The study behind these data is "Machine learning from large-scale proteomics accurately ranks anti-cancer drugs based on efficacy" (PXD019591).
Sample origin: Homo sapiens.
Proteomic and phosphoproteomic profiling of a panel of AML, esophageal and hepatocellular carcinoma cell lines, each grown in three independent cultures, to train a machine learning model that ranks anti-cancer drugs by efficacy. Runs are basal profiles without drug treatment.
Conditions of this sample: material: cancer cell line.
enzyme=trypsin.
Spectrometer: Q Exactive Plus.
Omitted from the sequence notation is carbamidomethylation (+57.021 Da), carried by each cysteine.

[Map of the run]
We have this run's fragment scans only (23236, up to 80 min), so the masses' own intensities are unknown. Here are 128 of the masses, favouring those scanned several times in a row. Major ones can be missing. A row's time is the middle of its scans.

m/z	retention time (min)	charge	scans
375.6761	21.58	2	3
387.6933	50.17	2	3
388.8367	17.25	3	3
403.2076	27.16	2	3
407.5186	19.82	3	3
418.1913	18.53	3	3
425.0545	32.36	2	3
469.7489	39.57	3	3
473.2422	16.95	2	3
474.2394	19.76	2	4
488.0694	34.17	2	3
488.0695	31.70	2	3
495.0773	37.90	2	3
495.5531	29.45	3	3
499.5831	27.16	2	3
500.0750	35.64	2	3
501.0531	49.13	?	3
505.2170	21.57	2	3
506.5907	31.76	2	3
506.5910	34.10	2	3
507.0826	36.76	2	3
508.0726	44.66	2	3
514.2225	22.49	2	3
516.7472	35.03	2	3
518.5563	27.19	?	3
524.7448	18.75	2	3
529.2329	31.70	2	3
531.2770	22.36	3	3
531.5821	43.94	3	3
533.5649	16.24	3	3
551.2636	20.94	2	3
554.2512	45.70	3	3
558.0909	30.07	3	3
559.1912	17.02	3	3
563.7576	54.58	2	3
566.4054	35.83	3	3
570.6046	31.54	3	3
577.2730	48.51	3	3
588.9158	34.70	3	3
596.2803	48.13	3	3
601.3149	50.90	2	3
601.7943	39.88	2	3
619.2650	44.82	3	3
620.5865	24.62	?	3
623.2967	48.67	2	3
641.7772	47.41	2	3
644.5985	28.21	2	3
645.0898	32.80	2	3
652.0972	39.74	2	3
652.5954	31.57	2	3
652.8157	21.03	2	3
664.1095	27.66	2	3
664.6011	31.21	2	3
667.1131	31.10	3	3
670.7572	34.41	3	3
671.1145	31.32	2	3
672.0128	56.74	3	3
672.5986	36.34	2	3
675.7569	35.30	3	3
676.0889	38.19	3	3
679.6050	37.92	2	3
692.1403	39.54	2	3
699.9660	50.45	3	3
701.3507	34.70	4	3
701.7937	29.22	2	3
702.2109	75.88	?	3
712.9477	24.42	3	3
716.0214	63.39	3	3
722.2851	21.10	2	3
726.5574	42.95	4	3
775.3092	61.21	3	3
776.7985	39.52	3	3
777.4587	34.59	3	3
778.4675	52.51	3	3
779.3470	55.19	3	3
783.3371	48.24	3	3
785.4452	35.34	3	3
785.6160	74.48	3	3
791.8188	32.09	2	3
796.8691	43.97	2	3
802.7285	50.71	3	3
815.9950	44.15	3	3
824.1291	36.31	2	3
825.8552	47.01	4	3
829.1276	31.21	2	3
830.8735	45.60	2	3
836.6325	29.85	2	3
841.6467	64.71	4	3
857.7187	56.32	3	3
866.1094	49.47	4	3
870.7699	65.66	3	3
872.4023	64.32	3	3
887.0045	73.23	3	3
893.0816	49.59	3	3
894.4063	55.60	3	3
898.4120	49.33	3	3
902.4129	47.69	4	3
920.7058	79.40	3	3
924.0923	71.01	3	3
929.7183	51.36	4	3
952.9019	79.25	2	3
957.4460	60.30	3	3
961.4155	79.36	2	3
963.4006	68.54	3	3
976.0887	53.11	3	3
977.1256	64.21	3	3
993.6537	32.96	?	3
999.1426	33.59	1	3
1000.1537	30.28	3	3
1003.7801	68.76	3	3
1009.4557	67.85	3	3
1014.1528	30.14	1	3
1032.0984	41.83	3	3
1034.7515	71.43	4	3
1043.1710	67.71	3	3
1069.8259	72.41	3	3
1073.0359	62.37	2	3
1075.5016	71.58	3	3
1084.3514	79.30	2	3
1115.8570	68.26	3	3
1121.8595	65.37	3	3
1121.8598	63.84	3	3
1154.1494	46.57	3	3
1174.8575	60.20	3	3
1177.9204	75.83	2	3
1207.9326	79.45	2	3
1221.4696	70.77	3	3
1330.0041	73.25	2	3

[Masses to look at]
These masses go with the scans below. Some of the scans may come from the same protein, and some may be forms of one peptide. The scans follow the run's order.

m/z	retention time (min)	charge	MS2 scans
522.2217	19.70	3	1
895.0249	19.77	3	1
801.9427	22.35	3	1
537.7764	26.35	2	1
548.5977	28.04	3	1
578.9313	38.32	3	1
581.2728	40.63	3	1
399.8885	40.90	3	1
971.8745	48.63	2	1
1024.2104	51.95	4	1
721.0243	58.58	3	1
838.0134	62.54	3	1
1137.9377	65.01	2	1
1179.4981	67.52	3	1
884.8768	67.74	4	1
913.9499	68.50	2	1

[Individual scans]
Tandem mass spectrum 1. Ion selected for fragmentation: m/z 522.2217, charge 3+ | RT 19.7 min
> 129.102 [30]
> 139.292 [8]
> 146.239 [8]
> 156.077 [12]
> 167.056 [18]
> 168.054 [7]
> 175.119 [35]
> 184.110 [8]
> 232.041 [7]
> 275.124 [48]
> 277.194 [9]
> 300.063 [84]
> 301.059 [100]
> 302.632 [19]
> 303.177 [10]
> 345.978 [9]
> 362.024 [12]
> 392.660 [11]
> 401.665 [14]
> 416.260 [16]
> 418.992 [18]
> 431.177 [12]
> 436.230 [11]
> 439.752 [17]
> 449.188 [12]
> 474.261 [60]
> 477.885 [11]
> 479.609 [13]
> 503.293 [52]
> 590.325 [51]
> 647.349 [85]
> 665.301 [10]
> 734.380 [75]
Sequence: HHSSS[Phospho]SQSGSSIQR (prob. 0.40) or HHSSSS[Phospho]QSGSSIQR (prob. 0.30) or HHSS[Phospho]SSQSGSSIQR (prob. 0.15) or HHS[Phospho]SSSQSGSSIQR (prob. 0.15)
The peaks do not settle the modification site.
Peak identities under the best match:
y1+: 175.119
b2+: 275.124
y2+: 303.177
y3+: 416.260
b4-H2O+: 431.177
b4+: 449.188
y4+: 503.293
y5+: 590.325
y6+: 647.349
y7+: 734.380

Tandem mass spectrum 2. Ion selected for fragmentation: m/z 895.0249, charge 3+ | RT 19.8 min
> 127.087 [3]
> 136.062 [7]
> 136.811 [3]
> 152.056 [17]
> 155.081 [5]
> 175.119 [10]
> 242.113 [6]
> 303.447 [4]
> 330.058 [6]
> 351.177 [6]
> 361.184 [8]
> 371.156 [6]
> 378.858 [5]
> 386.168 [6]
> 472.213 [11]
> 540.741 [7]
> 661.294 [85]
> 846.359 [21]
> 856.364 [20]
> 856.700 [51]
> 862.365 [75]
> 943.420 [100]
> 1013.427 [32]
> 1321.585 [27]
Sequence: PGSGSSSGSSNSGSQPGSHPGSQS[Phospho]GSGER (prob. 0.35) or PGSGSSSGSSNSGSQPGSHPGS[Phospho]QSGSGER (prob. 0.30) or PGSGSSSGSSNSGSQPGSHPGSQSGS[Phospho]GER (prob. 0.25)
The peaks do not settle the modification site.
Peak identities under the best match:
a2+: 127.087
b2+: 155.081
y1+: 175.119
b3+: 242.113
y3+: 361.184
b5+: 386.168
y10-H3PO4++: 472.213
y11-H3PO4++: 540.741
y14-H3PO4++: 661.294
parent-H3PO4+++: 862.365
y10-H3PO4+: 943.420
y22-H3PO4++: 1013.427
y14-H3PO4+: 1321.585

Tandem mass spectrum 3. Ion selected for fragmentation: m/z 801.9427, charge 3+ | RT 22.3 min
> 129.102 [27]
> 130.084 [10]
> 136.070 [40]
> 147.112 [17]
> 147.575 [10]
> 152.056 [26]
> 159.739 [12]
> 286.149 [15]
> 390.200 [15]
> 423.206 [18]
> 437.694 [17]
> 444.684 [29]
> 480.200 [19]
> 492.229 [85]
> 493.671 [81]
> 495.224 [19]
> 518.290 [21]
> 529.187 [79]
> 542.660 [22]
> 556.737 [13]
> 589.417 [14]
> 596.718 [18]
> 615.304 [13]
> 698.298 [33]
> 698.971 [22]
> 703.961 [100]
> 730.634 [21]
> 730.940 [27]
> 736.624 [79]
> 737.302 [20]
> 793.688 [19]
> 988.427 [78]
Sequence: REHS[Phospho]PDS[Phospho]DAYNS[Phospho]GDDKNEK (prob. 0.98)
Peak identities:
y1-H2O+: 129.102
y1-NH3+: 130.084
y1+: 147.112
b2+: 286.149
y3+: 390.200
b3+: 423.206
y8-H3PO4++: 437.694
b4-H3PO4+: 492.229
b8-H3PO4++: 493.671
y4+: 518.290
b9-H3PO4++: 529.187
b8++: 542.660
y5-H2O+: 615.304
y9-H3PO4+: 988.427

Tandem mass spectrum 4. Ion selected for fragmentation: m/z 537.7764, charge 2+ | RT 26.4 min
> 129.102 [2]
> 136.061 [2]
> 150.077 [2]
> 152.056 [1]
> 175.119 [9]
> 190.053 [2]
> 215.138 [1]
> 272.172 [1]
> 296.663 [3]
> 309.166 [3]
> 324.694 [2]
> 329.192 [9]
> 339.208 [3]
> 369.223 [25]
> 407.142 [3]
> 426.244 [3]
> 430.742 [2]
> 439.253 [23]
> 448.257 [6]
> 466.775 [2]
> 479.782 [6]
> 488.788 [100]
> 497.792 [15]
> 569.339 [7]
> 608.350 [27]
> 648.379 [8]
Sequence: ATRPVT[Phospho]PPR (prob. 0.99)
Peak identities:
y1+: 175.119
y2+: 272.172
y6-H3PO4++: 324.694
b3+: 329.192
y3+: 369.223
b4+: 426.244
parent-H3PO4++: 488.788
b6-H3PO4+: 608.350
y6-H3PO4+: 648.379

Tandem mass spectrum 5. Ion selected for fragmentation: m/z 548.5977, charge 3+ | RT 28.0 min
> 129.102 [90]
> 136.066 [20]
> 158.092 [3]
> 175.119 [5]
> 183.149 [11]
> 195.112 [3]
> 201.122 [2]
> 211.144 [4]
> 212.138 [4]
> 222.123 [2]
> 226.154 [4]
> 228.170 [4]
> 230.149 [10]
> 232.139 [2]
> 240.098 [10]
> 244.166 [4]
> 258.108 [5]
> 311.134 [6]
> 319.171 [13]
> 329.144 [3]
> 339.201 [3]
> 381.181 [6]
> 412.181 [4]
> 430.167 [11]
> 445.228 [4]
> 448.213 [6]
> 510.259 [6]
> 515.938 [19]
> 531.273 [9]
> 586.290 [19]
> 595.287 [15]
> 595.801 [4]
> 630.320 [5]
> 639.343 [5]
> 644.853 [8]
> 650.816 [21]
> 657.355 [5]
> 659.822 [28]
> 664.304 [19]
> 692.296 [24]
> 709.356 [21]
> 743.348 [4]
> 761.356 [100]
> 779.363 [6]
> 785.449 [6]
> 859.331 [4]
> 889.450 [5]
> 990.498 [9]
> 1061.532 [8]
Sequence: KVEQATKPS[Phospho]FESGR (prob. 0.99)
Peak identities:
y1-NH3+: 158.092
y1+: 175.119
b2-NH3+: 211.144
int TK-H2O: 212.138
int KP: 226.154
b2+: 228.170
int TK: 230.149
y2+: 232.139
int EQ-H2O: 240.098
int EQ: 258.108
int EQA-H2O: 311.134
y3+: 319.171
int EQA: 329.144
b3-H2O+: 339.201
y7-H3PO4++: 381.181
y7++: 430.167
y8-H3PO4++: 445.228
y4+: 448.213
parent-H3PO4+++: 515.938
y10-H3PO4++: 531.273
y5+: 595.287
b6-H2O+: 639.343
b6+: 657.355
y12-H3PO4++: 659.822
y6-H3PO4+: 664.304
y13-H3PO4++: 709.356
y7-H3PO4+: 761.356
b7+: 785.449
y7+: 859.331
y8-H3PO4+: 889.450
y9-H3PO4+: 990.498
y10-H3PO4+: 1061.532

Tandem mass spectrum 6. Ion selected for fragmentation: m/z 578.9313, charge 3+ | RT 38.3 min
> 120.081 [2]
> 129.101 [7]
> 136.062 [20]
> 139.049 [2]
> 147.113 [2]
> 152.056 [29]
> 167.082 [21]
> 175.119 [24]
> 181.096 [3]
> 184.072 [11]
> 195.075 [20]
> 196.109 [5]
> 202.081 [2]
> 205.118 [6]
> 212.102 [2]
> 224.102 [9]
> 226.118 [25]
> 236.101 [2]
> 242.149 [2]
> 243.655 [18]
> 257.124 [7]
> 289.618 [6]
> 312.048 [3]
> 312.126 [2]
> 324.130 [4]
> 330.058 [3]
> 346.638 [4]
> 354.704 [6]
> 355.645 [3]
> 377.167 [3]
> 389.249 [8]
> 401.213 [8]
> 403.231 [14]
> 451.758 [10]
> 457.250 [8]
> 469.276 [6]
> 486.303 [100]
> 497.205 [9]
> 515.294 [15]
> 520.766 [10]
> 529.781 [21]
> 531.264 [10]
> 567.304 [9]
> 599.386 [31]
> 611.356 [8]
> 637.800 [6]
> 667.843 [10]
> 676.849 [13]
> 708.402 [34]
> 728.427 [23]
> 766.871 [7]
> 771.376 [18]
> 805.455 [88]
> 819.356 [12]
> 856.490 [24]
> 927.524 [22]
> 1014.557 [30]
Sequence: NSTGS[Phospho]GHSAQELPTIR (prob. 0.60) or NS[Phospho]TGSGHSAQELPTIR (prob. 0.15) or NST[Phospho]GSGHSAQELPTIR (prob. 0.15) or NSTGSGHS[Phospho]AQELPTIR (prob. 0.05)
The peaks do not settle the modification site.
Peak identities under the best match:
y1+: 175.119
b2-H2O+: 184.072
b2+: 202.081
y4++: 243.655
b7-H3PO4++: 312.126
b8-H3PO4++: 355.645
y3+: 389.249
y4-NH3+: 469.276
y4+: 486.303
y10-H2O++: 567.304
y5+: 599.386
y13-H3PO4++: 667.843
y6+: 728.427
y7+: 856.490
y8+: 927.524
y9+: 1014.557

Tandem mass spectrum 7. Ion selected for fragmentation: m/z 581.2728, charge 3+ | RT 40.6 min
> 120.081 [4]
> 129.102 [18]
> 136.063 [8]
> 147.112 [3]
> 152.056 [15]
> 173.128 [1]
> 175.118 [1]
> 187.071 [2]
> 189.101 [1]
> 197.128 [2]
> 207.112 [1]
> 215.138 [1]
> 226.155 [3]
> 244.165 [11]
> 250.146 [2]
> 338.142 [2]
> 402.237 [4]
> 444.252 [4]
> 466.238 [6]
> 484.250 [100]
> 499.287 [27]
Sequence: LKGEATVS[Phospho]FDDPPSAK (prob. 0.40) or LKGEAT[Phospho]VSFDDPPSAK (prob. 0.20) or anything else (prob. 0.40)
The peaks do not settle the modification site.
Peak identities under the best match:
F immonium: 120.081
y1-H2O+: 129.102
y1+: 147.112
b5++: 250.146
y4+: 402.237
b5+: 499.287

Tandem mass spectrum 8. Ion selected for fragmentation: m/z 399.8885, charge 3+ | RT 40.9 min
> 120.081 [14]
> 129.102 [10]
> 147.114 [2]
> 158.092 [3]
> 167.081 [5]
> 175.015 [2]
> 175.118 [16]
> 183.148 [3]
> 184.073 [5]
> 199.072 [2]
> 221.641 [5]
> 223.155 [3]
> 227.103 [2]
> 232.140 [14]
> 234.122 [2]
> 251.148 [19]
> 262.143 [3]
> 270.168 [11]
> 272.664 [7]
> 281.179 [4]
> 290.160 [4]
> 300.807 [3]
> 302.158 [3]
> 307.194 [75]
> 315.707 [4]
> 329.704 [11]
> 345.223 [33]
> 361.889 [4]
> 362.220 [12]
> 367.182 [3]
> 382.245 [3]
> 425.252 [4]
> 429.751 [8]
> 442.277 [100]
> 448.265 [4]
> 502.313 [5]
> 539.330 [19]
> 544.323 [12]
Sequence: KLHLS[Phospho]PPLGR (prob. 0.99)
Peak identities:
y1-NH3+: 158.092
y1+: 175.118
y4++: 221.641
int LH-CO: 223.155
y2+: 232.140
int LH: 251.148
y5++: 270.168
b5-H3PO4++: 281.179
b6-H3PO4++: 329.704
y3+: 345.223
b3-NH3+: 362.220
y4-NH3+: 425.252
y8-H3PO4++: 429.751
y4+: 442.277
y5+: 539.330

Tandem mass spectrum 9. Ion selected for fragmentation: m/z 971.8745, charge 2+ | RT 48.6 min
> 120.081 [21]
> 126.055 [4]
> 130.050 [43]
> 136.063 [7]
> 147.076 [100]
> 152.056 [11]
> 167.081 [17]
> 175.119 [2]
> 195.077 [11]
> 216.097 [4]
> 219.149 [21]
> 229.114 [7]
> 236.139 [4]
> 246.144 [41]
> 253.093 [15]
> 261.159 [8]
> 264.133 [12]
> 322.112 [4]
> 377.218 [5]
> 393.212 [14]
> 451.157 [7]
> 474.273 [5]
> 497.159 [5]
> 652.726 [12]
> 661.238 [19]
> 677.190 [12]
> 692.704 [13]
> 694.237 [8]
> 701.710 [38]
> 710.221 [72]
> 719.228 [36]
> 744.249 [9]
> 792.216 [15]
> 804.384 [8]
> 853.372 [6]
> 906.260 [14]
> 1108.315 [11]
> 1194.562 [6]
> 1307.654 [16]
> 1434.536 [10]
Sequence: HDS[Phospho]EQDNSDNNTIFVQ (prob. 0.99)
Peak identities:
F immonium: 120.081
y1-NH3+: 130.050
y1+: 147.076
int NT: 216.097
y2-NH3+: 229.114
y2+: 246.144
b2+: 253.093
int IF: 261.159
b3-H3PO4+: 322.112
y3+: 393.212
b4-H3PO4+: 451.157
b5+: 677.190
b6-H3PO4+: 694.237
b12-H2O++: 710.221
b12++: 719.228
b6+: 792.216
b7+: 906.260
b9+: 1108.315

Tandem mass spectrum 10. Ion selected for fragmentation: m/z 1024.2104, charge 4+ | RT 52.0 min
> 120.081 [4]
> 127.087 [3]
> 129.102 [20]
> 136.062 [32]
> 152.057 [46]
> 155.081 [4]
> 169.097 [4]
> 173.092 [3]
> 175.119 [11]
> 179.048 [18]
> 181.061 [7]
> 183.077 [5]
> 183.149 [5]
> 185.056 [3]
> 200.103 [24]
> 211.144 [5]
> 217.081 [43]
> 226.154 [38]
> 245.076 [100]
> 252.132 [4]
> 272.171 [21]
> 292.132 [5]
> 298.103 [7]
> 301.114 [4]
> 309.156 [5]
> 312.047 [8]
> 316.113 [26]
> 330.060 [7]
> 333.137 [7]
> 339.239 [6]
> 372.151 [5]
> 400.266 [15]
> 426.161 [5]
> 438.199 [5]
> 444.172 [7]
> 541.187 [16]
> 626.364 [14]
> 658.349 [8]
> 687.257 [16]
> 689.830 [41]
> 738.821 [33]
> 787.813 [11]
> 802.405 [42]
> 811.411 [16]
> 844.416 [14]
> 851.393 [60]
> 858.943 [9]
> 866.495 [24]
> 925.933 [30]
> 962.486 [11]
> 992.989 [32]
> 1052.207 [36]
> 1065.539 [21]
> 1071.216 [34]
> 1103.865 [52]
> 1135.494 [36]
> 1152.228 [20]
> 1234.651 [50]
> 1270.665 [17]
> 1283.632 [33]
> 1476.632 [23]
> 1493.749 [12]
Sequence: DEAQNEGPATESEAPLKEDGLLPKPLS[Phospho]S[Phospho]GGEEEEKPR (prob. 0.90)
Peak identities:
y1+: 175.119
a2+: 217.081
b2+: 245.076
y2+: 272.171
b3-H2O+: 298.103
int NEG: 301.114
b3+: 316.113
int PLK: 339.239
int QNE: 372.151
y3+: 400.266
b4-H2O+: 426.161
b4+: 444.172
b5-NH3+: 541.187
y5+: 658.349
b6+: 687.257
y13-H3PO4++: 738.821
y13++: 787.813
y15-H3PO4++: 851.393
y18-H3PO4++: 992.989
y13-H3PO4+: 1476.632

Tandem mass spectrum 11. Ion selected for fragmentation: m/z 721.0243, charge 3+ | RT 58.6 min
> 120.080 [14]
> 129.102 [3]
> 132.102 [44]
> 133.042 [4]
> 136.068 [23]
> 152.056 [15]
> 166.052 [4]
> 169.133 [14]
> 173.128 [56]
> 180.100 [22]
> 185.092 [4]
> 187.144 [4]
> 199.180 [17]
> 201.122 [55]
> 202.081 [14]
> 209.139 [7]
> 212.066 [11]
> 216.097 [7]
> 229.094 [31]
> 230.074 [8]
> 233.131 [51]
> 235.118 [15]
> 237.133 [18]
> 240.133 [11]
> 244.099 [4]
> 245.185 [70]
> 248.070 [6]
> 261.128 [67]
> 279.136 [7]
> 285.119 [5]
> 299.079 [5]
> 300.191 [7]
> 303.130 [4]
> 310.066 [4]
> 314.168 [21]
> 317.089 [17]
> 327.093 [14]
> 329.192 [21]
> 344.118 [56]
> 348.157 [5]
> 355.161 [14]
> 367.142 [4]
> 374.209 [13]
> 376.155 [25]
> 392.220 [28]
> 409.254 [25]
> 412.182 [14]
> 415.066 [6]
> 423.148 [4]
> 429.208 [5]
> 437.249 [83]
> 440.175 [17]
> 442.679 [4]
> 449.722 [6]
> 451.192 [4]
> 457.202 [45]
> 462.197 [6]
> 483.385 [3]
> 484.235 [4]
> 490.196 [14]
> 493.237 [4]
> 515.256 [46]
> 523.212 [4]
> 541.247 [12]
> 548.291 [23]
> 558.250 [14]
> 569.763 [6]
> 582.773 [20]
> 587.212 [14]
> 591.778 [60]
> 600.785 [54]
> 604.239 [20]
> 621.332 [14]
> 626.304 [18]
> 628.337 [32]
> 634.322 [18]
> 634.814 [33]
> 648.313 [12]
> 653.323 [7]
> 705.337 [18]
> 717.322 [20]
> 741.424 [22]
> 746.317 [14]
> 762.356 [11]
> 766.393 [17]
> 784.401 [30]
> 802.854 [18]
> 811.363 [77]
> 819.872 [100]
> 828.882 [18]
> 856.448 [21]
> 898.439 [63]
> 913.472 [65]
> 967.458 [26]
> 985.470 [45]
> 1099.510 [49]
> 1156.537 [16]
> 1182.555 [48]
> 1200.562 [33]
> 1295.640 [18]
Sequence: SIVHPSYNSNTLNNDIM[Oxidation]LI (prob. 0.99)
Peak identities:
y1+: 132.102
a2+: 173.128
int PS: 185.092
b2+: 201.122
int NS: 202.081
int VH-CO: 209.139
int NT: 216.097
int NN: 229.094
int IM[Oxidation]-CO: 233.131
int HP: 235.118
int VH: 237.133
y2+: 245.185
int IM[Oxidation]: 261.128
int SNT-H2O: 285.119
b3+: 300.191
int SNT: 303.130
int NND: 344.118
int PSY: 348.157
y3-H2O+: 374.209
int DIM[Oxidation]: 376.155
y3+: 392.220
a4+: 409.254
b4+: 437.249
b8++: 449.722
int LNND: 457.202
int PSYN: 462.197
b9-H2O++: 484.235
int NDIM[Oxidation]: 490.196
b9++: 493.237
b11-H2O++: 591.778
b11++: 600.785
b6+: 621.332
b13-H2O++: 705.337
b14-H2O++: 762.356
b7-H2O+: 766.393
b7+: 784.401
b15-H2O++: 819.872
b15++: 828.882
b8+: 898.439
b9-H2O+: 967.458
b9+: 985.470
b10+: 1099.510
b11-H2O+: 1182.555
b11+: 1200.562
b12-H2O+: 1295.640

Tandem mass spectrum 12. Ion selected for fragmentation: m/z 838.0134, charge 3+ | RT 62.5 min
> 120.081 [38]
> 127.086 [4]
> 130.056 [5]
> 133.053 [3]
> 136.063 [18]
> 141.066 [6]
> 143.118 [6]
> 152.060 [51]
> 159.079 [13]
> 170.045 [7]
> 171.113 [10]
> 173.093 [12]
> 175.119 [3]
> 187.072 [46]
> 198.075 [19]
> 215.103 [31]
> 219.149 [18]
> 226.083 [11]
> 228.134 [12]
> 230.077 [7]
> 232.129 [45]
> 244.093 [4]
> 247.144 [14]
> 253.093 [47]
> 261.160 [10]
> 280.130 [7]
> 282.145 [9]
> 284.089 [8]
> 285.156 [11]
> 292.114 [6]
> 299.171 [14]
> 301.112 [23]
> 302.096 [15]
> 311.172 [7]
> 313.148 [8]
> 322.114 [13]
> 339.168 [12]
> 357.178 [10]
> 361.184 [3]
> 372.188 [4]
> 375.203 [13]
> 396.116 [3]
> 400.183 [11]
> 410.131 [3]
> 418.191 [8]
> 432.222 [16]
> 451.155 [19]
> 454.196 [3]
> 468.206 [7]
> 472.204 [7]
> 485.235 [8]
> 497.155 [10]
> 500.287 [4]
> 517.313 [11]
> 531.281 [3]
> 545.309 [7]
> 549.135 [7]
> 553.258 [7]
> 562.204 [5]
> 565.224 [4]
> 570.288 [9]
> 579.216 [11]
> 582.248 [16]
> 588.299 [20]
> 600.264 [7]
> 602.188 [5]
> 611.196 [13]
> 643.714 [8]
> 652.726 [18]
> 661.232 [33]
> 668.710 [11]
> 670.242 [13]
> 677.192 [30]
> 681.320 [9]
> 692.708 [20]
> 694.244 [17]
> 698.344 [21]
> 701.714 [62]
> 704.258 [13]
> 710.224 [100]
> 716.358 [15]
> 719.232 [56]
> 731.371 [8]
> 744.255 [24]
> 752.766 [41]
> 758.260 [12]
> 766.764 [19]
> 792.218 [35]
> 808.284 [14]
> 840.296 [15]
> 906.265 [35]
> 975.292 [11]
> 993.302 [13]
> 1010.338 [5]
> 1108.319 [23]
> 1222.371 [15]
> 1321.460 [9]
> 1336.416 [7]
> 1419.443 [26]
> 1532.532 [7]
Relative to scan 9, the neutral mass is about 569.28 Da heavier. The peaks in common include that scan's b2+, b5+, b6+, b7+, b9+ and b12++. Shifted by that mass: that scan's y1+ to 716.358 (y7+ here).
Sequence: HDS[Phospho]EQDNSDNNTIFVQGLGENV (prob. 0.99)
Peak identities:
F immonium: 120.081
int GL-CO: 143.118
int GL: 171.113
int GE: 187.072
y2-NH3+: 215.103
int FV-CO: 219.149
b4-H3PO4++: 226.083
int VQ: 228.134
int DN: 230.077
y2+: 232.129
int QD: 244.093
int FV: 247.144
b2+: 253.093
int IF: 261.160
int VQG: 285.156
int QGL: 299.171
int GEN: 301.112
b3-H3PO4+: 322.114
int GLGE: 357.178
int FVQ: 375.203
y4-H2O+: 400.183
y4+: 418.191
int FVQG: 432.222
b4-H3PO4+: 451.155
b8++: 497.155
y5+: 531.281
b4+: 549.135
y6-H2O+: 570.288
b5-H3PO4+: 579.216
y6+: 588.299
b11++: 668.710
b12-H3PO4++: 670.242
b5+: 677.192
b6-H3PO4+: 694.244
y7-H2O+: 698.344
b12-H2O++: 710.224
y7+: 716.358
b12++: 719.232
b13-H2O++: 766.764
b6+: 792.218
b7-H3PO4+: 808.284
b14-H2O++: 840.296
b7+: 906.265
b8-H2O+: 975.292
b8+: 993.302
b9-H3PO4+: 1010.338
b9+: 1108.319
b10+: 1222.371
b11+: 1336.416
b12-H2O+: 1419.443
b13-H2O+: 1532.532

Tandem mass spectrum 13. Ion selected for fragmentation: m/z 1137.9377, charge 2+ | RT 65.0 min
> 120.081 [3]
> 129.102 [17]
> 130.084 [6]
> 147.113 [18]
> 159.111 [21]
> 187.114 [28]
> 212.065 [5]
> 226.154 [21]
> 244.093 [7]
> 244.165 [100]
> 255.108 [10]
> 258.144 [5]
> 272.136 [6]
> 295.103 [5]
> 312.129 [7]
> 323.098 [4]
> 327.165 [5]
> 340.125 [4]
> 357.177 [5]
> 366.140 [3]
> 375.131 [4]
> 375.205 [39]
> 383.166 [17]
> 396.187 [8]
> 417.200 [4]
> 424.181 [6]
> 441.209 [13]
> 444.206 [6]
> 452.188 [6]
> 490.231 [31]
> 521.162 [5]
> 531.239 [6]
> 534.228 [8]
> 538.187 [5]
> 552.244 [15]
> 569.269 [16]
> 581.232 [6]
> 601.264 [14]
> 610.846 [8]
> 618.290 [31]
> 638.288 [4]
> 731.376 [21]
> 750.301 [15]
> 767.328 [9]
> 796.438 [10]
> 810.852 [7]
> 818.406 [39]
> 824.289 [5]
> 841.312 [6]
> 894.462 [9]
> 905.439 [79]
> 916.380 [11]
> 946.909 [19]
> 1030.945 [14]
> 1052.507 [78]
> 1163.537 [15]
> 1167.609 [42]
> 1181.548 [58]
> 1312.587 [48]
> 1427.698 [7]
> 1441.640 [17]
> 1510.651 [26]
Sequence: SVAS[Phospho]NQS[Phospho]EMEFSSLQDMPK (prob. 0.95)
Peak identities:
F immonium: 120.081
y1-H2O+: 129.102
y1-NH3+: 130.084
y1+: 147.113
a2+: 159.111
y2-H2O+: 226.154
int QD: 244.093
y2+: 244.165
b3+: 258.144
b4-H3PO4+: 327.165
int LQD: 357.177
int QDM: 375.131
y3+: 375.205
b5-H3PO4+: 441.209
int SLQD: 444.206
y4+: 490.231
b6-H3PO4+: 569.269
y5-NH3+: 601.264
y5+: 618.290
y6+: 731.376
y7+: 818.406
y8+: 905.439
y9+: 1052.507
y10-H2O+: 1163.537
y10+: 1181.548
y11+: 1312.587
y12+: 1441.640
y13-H3PO4+: 1510.651

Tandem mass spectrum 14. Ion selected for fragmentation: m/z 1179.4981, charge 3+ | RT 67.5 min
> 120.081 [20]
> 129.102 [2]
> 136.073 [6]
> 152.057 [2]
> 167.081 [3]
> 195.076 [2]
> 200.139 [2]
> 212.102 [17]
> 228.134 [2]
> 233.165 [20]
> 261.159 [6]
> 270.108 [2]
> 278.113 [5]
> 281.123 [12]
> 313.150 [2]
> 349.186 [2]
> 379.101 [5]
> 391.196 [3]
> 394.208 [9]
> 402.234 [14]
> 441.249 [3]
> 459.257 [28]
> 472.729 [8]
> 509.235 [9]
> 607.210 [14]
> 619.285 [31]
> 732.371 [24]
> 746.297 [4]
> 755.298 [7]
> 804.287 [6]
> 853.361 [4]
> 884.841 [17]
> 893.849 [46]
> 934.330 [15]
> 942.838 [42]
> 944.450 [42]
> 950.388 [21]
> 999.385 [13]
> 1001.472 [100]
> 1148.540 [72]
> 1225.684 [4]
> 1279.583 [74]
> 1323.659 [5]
Sequence: LFPNSLDQTDMHGDS[Phospho]EYNIMFGPDICGPGTK (prob. 0.35) or LFPNS[Phospho]LDQTDMHGDSEYNIMFGPDICGPGTK (prob. 0.35) or LFPNSLDQT[Phospho]DMHGDSEYNIMFGPDICGPGTK (prob. 0.15) or LFPNSLDQTDMHGDSEY[Phospho]NIMFGPDICGPGTK (prob. 0.05)
The peaks do not settle the modification site.
Peak identities under the best match:
F immonium: 120.081
y1-H2O+: 129.102
int NI-CO: 200.139
int PN: 212.102
int NI: 228.134
a2+: 233.165
b2+: 261.159
int GPD: 270.108
int YN: 278.113
int GPGT: 313.150
int YNI: 391.196
y4+: 402.234
y5-H2O+: 441.249
y5+: 459.257
y9++: 472.729
y6+: 619.285
y7+: 732.371
y9+: 944.450
y10+: 1001.472
y11+: 1148.540
y12+: 1279.583

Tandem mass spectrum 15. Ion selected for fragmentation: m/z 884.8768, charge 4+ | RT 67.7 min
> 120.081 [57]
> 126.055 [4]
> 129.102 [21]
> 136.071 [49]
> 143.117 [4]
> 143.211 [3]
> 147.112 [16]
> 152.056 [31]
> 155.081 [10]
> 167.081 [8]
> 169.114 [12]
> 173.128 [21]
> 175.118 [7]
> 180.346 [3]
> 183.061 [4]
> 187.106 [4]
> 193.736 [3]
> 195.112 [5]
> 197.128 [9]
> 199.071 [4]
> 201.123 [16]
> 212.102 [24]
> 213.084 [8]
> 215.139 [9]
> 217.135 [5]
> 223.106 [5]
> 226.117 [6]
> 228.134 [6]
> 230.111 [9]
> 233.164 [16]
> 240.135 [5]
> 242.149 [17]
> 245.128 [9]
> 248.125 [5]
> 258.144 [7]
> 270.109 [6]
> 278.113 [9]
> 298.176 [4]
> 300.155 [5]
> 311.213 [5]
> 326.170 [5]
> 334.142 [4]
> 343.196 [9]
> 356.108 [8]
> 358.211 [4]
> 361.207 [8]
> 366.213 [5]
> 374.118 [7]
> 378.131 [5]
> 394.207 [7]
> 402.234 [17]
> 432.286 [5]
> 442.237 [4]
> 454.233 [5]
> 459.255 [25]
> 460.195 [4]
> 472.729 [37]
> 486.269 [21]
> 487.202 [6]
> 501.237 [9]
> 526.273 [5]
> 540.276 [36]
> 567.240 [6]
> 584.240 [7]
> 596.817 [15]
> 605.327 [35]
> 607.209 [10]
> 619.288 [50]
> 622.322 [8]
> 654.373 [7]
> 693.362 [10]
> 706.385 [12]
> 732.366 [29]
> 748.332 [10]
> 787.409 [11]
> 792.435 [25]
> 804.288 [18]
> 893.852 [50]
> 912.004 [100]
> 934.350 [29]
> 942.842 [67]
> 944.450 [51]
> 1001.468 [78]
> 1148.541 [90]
Sequence: LFPNSLDQTDMHGDSEY[Phospho]NIMFGPDICGPGTK (prob. 0.30) or LFPNS[Phospho]LDQTDMHGDSEYNIMFGPDICGPGTK (prob. 0.25) or LFPNSLDQT[Phospho]DMHGDSEYNIMFGPDICGPGTK (prob. 0.20) or LFPNSLDQTDMHGDS[Phospho]EYNIMFGPDICGPGTK (prob. 0.15)
The peaks do not settle the modification site.
Peak identities under the best match:
F immonium: 120.081
y1-H2O+: 129.102
y1+: 147.112
int GPG: 212.102
a2+: 233.164
int GPD: 270.109
int PDI: 326.170
b3+: 358.211
y4+: 402.234
y5-NH3+: 442.237
y5+: 459.255
y9++: 472.729
y10++: 501.237
y6+: 619.288
y7+: 732.366
b7+: 787.409
y9+: 944.450
y10+: 1001.468
y11+: 1148.541

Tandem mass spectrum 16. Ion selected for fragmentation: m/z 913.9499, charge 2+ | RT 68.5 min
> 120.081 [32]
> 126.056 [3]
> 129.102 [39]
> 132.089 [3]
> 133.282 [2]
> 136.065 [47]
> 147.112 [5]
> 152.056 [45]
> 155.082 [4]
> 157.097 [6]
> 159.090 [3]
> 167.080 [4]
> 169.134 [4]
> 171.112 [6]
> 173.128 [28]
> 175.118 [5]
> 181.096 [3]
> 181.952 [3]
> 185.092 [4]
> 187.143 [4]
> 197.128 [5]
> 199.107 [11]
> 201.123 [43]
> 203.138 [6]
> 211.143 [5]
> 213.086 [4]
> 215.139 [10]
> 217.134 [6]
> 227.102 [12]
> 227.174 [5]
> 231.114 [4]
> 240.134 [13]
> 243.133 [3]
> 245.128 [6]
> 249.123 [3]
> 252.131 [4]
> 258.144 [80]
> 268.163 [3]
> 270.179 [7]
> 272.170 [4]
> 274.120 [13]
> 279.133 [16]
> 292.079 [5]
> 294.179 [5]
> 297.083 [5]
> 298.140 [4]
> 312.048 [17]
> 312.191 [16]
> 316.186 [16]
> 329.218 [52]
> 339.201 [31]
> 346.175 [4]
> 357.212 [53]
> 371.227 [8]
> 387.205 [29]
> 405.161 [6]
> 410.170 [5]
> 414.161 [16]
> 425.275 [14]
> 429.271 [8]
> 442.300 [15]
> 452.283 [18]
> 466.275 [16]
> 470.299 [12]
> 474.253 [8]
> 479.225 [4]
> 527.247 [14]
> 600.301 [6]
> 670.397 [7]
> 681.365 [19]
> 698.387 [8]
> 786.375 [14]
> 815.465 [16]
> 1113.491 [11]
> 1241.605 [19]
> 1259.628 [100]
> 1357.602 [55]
Sequence: SLGVLPFTLNSGS[Phospho]PEKT (prob. 0.65) or SLGVLPFTLNS[Phospho]GSPEKT (prob. 0.10) or anything else (prob. 0.25)
The peaks do not settle the modification site.
Peak identities under the best match:
F immonium: 120.081
int GV-CO: 129.102
int GV: 157.097
int LG: 171.112
a2+: 173.128
int TL-CO: 187.143
int TL-H2O: 197.128
int PE-CO: 199.107
b2+: 201.123
int LP: 211.143
int TL: 215.139
int PF-CO: 217.134
int PE: 227.102
int FT-H2O: 231.114
b3-H2O+: 240.134
int PF: 245.128
int FT: 249.123
b3+: 258.144
int LGV: 270.179
a4+: 329.218
b4-H2O+: 339.201
int PFT: 346.175
b4+: 357.212
a5+: 442.300
b5-H2O+: 452.283
b5+: 470.299
y4+: 474.253
y6-H3PO4+: 600.301
b8+: 815.465
y10+: 1113.491
y12-H3PO4+: 1259.628
y12+: 1357.602

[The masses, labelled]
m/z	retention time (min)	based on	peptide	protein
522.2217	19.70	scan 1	HHSSS[Phospho]SQSGSSIQR (site uncertain)	ZC3H13
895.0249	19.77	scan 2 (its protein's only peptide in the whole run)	PGSGSSSGSSNSGSQPGSHPGSQS[Phospho]GSGER (site uncertain)	MAP4K4 (rests on one peptide)
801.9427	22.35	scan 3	REHS[Phospho]PDS[Phospho]DAYNS[Phospho]GDDKNEK	ZC3H13
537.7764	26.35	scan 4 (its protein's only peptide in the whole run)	ATRPVT[Phospho]PPR	PPP1CC (rests on one peptide)
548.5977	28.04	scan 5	KVEQATKPS[Phospho]FESGR	RBMX
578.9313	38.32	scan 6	NSTGS[Phospho]GHSAQELPTIR (site uncertain)	URI1
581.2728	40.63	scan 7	LKGEATVS[Phospho]FDDPPSAK (only a guess)	FUS, if the peptide is right
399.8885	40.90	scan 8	KLHLS[Phospho]PPLGR	MAST2
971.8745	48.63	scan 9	HDS[Phospho]EQDNSDNNTIFVQ	FUS
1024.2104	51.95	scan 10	DEAQNEGPATESEAPLKEDGLLPKPLS[Phospho]S[Phospho]GGEEEEKPR	CCAR2
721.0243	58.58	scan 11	SIVHPSYNSNTLNNDIM[Oxidation]LI	PRSS1 of Bos taurus, a contaminant
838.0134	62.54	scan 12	HDS[Phospho]EQDNSDNNTIFVQGLGENV	FUS
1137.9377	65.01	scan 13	SVAS[Phospho]NQS[Phospho]EMEFSSLQDMPK	CCAR2
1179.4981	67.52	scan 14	LFPNSLDQTDMHGDS[Phospho]EYNIMFGPDICGPGTK (site uncertain)	CALR
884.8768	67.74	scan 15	LFPNSLDQTDMHGDSEY[Phospho]NIMFGPDICGPGTK (site uncertain)	CALR
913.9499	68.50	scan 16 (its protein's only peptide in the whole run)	SLGVLPFTLNSGS[Phospho]PEKT (uncertain)	NCAPD3, if the peptide is right (rests on one peptide)

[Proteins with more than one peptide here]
- Scans 1 and 3: 2 peptides of Zinc finger CCCH domain-containing protein 13 (ZC3H13, Q5T200). These scans cover residues 331-344 and 842-860 of its 1668 residues.
- Scans 9 and 12: 2 peptides of RNA-binding protein FUS (FUS, P35637). These scans cover residues 275-296 of its 526 residues. Scan 7 may belong here too.
- Scans 10 and 13: 2 peptides of Cell cycle and apoptosis regulator protein 2 (CCAR2, Q8N163). These scans cover residues 600-636 and 675-693 of its 923 residues.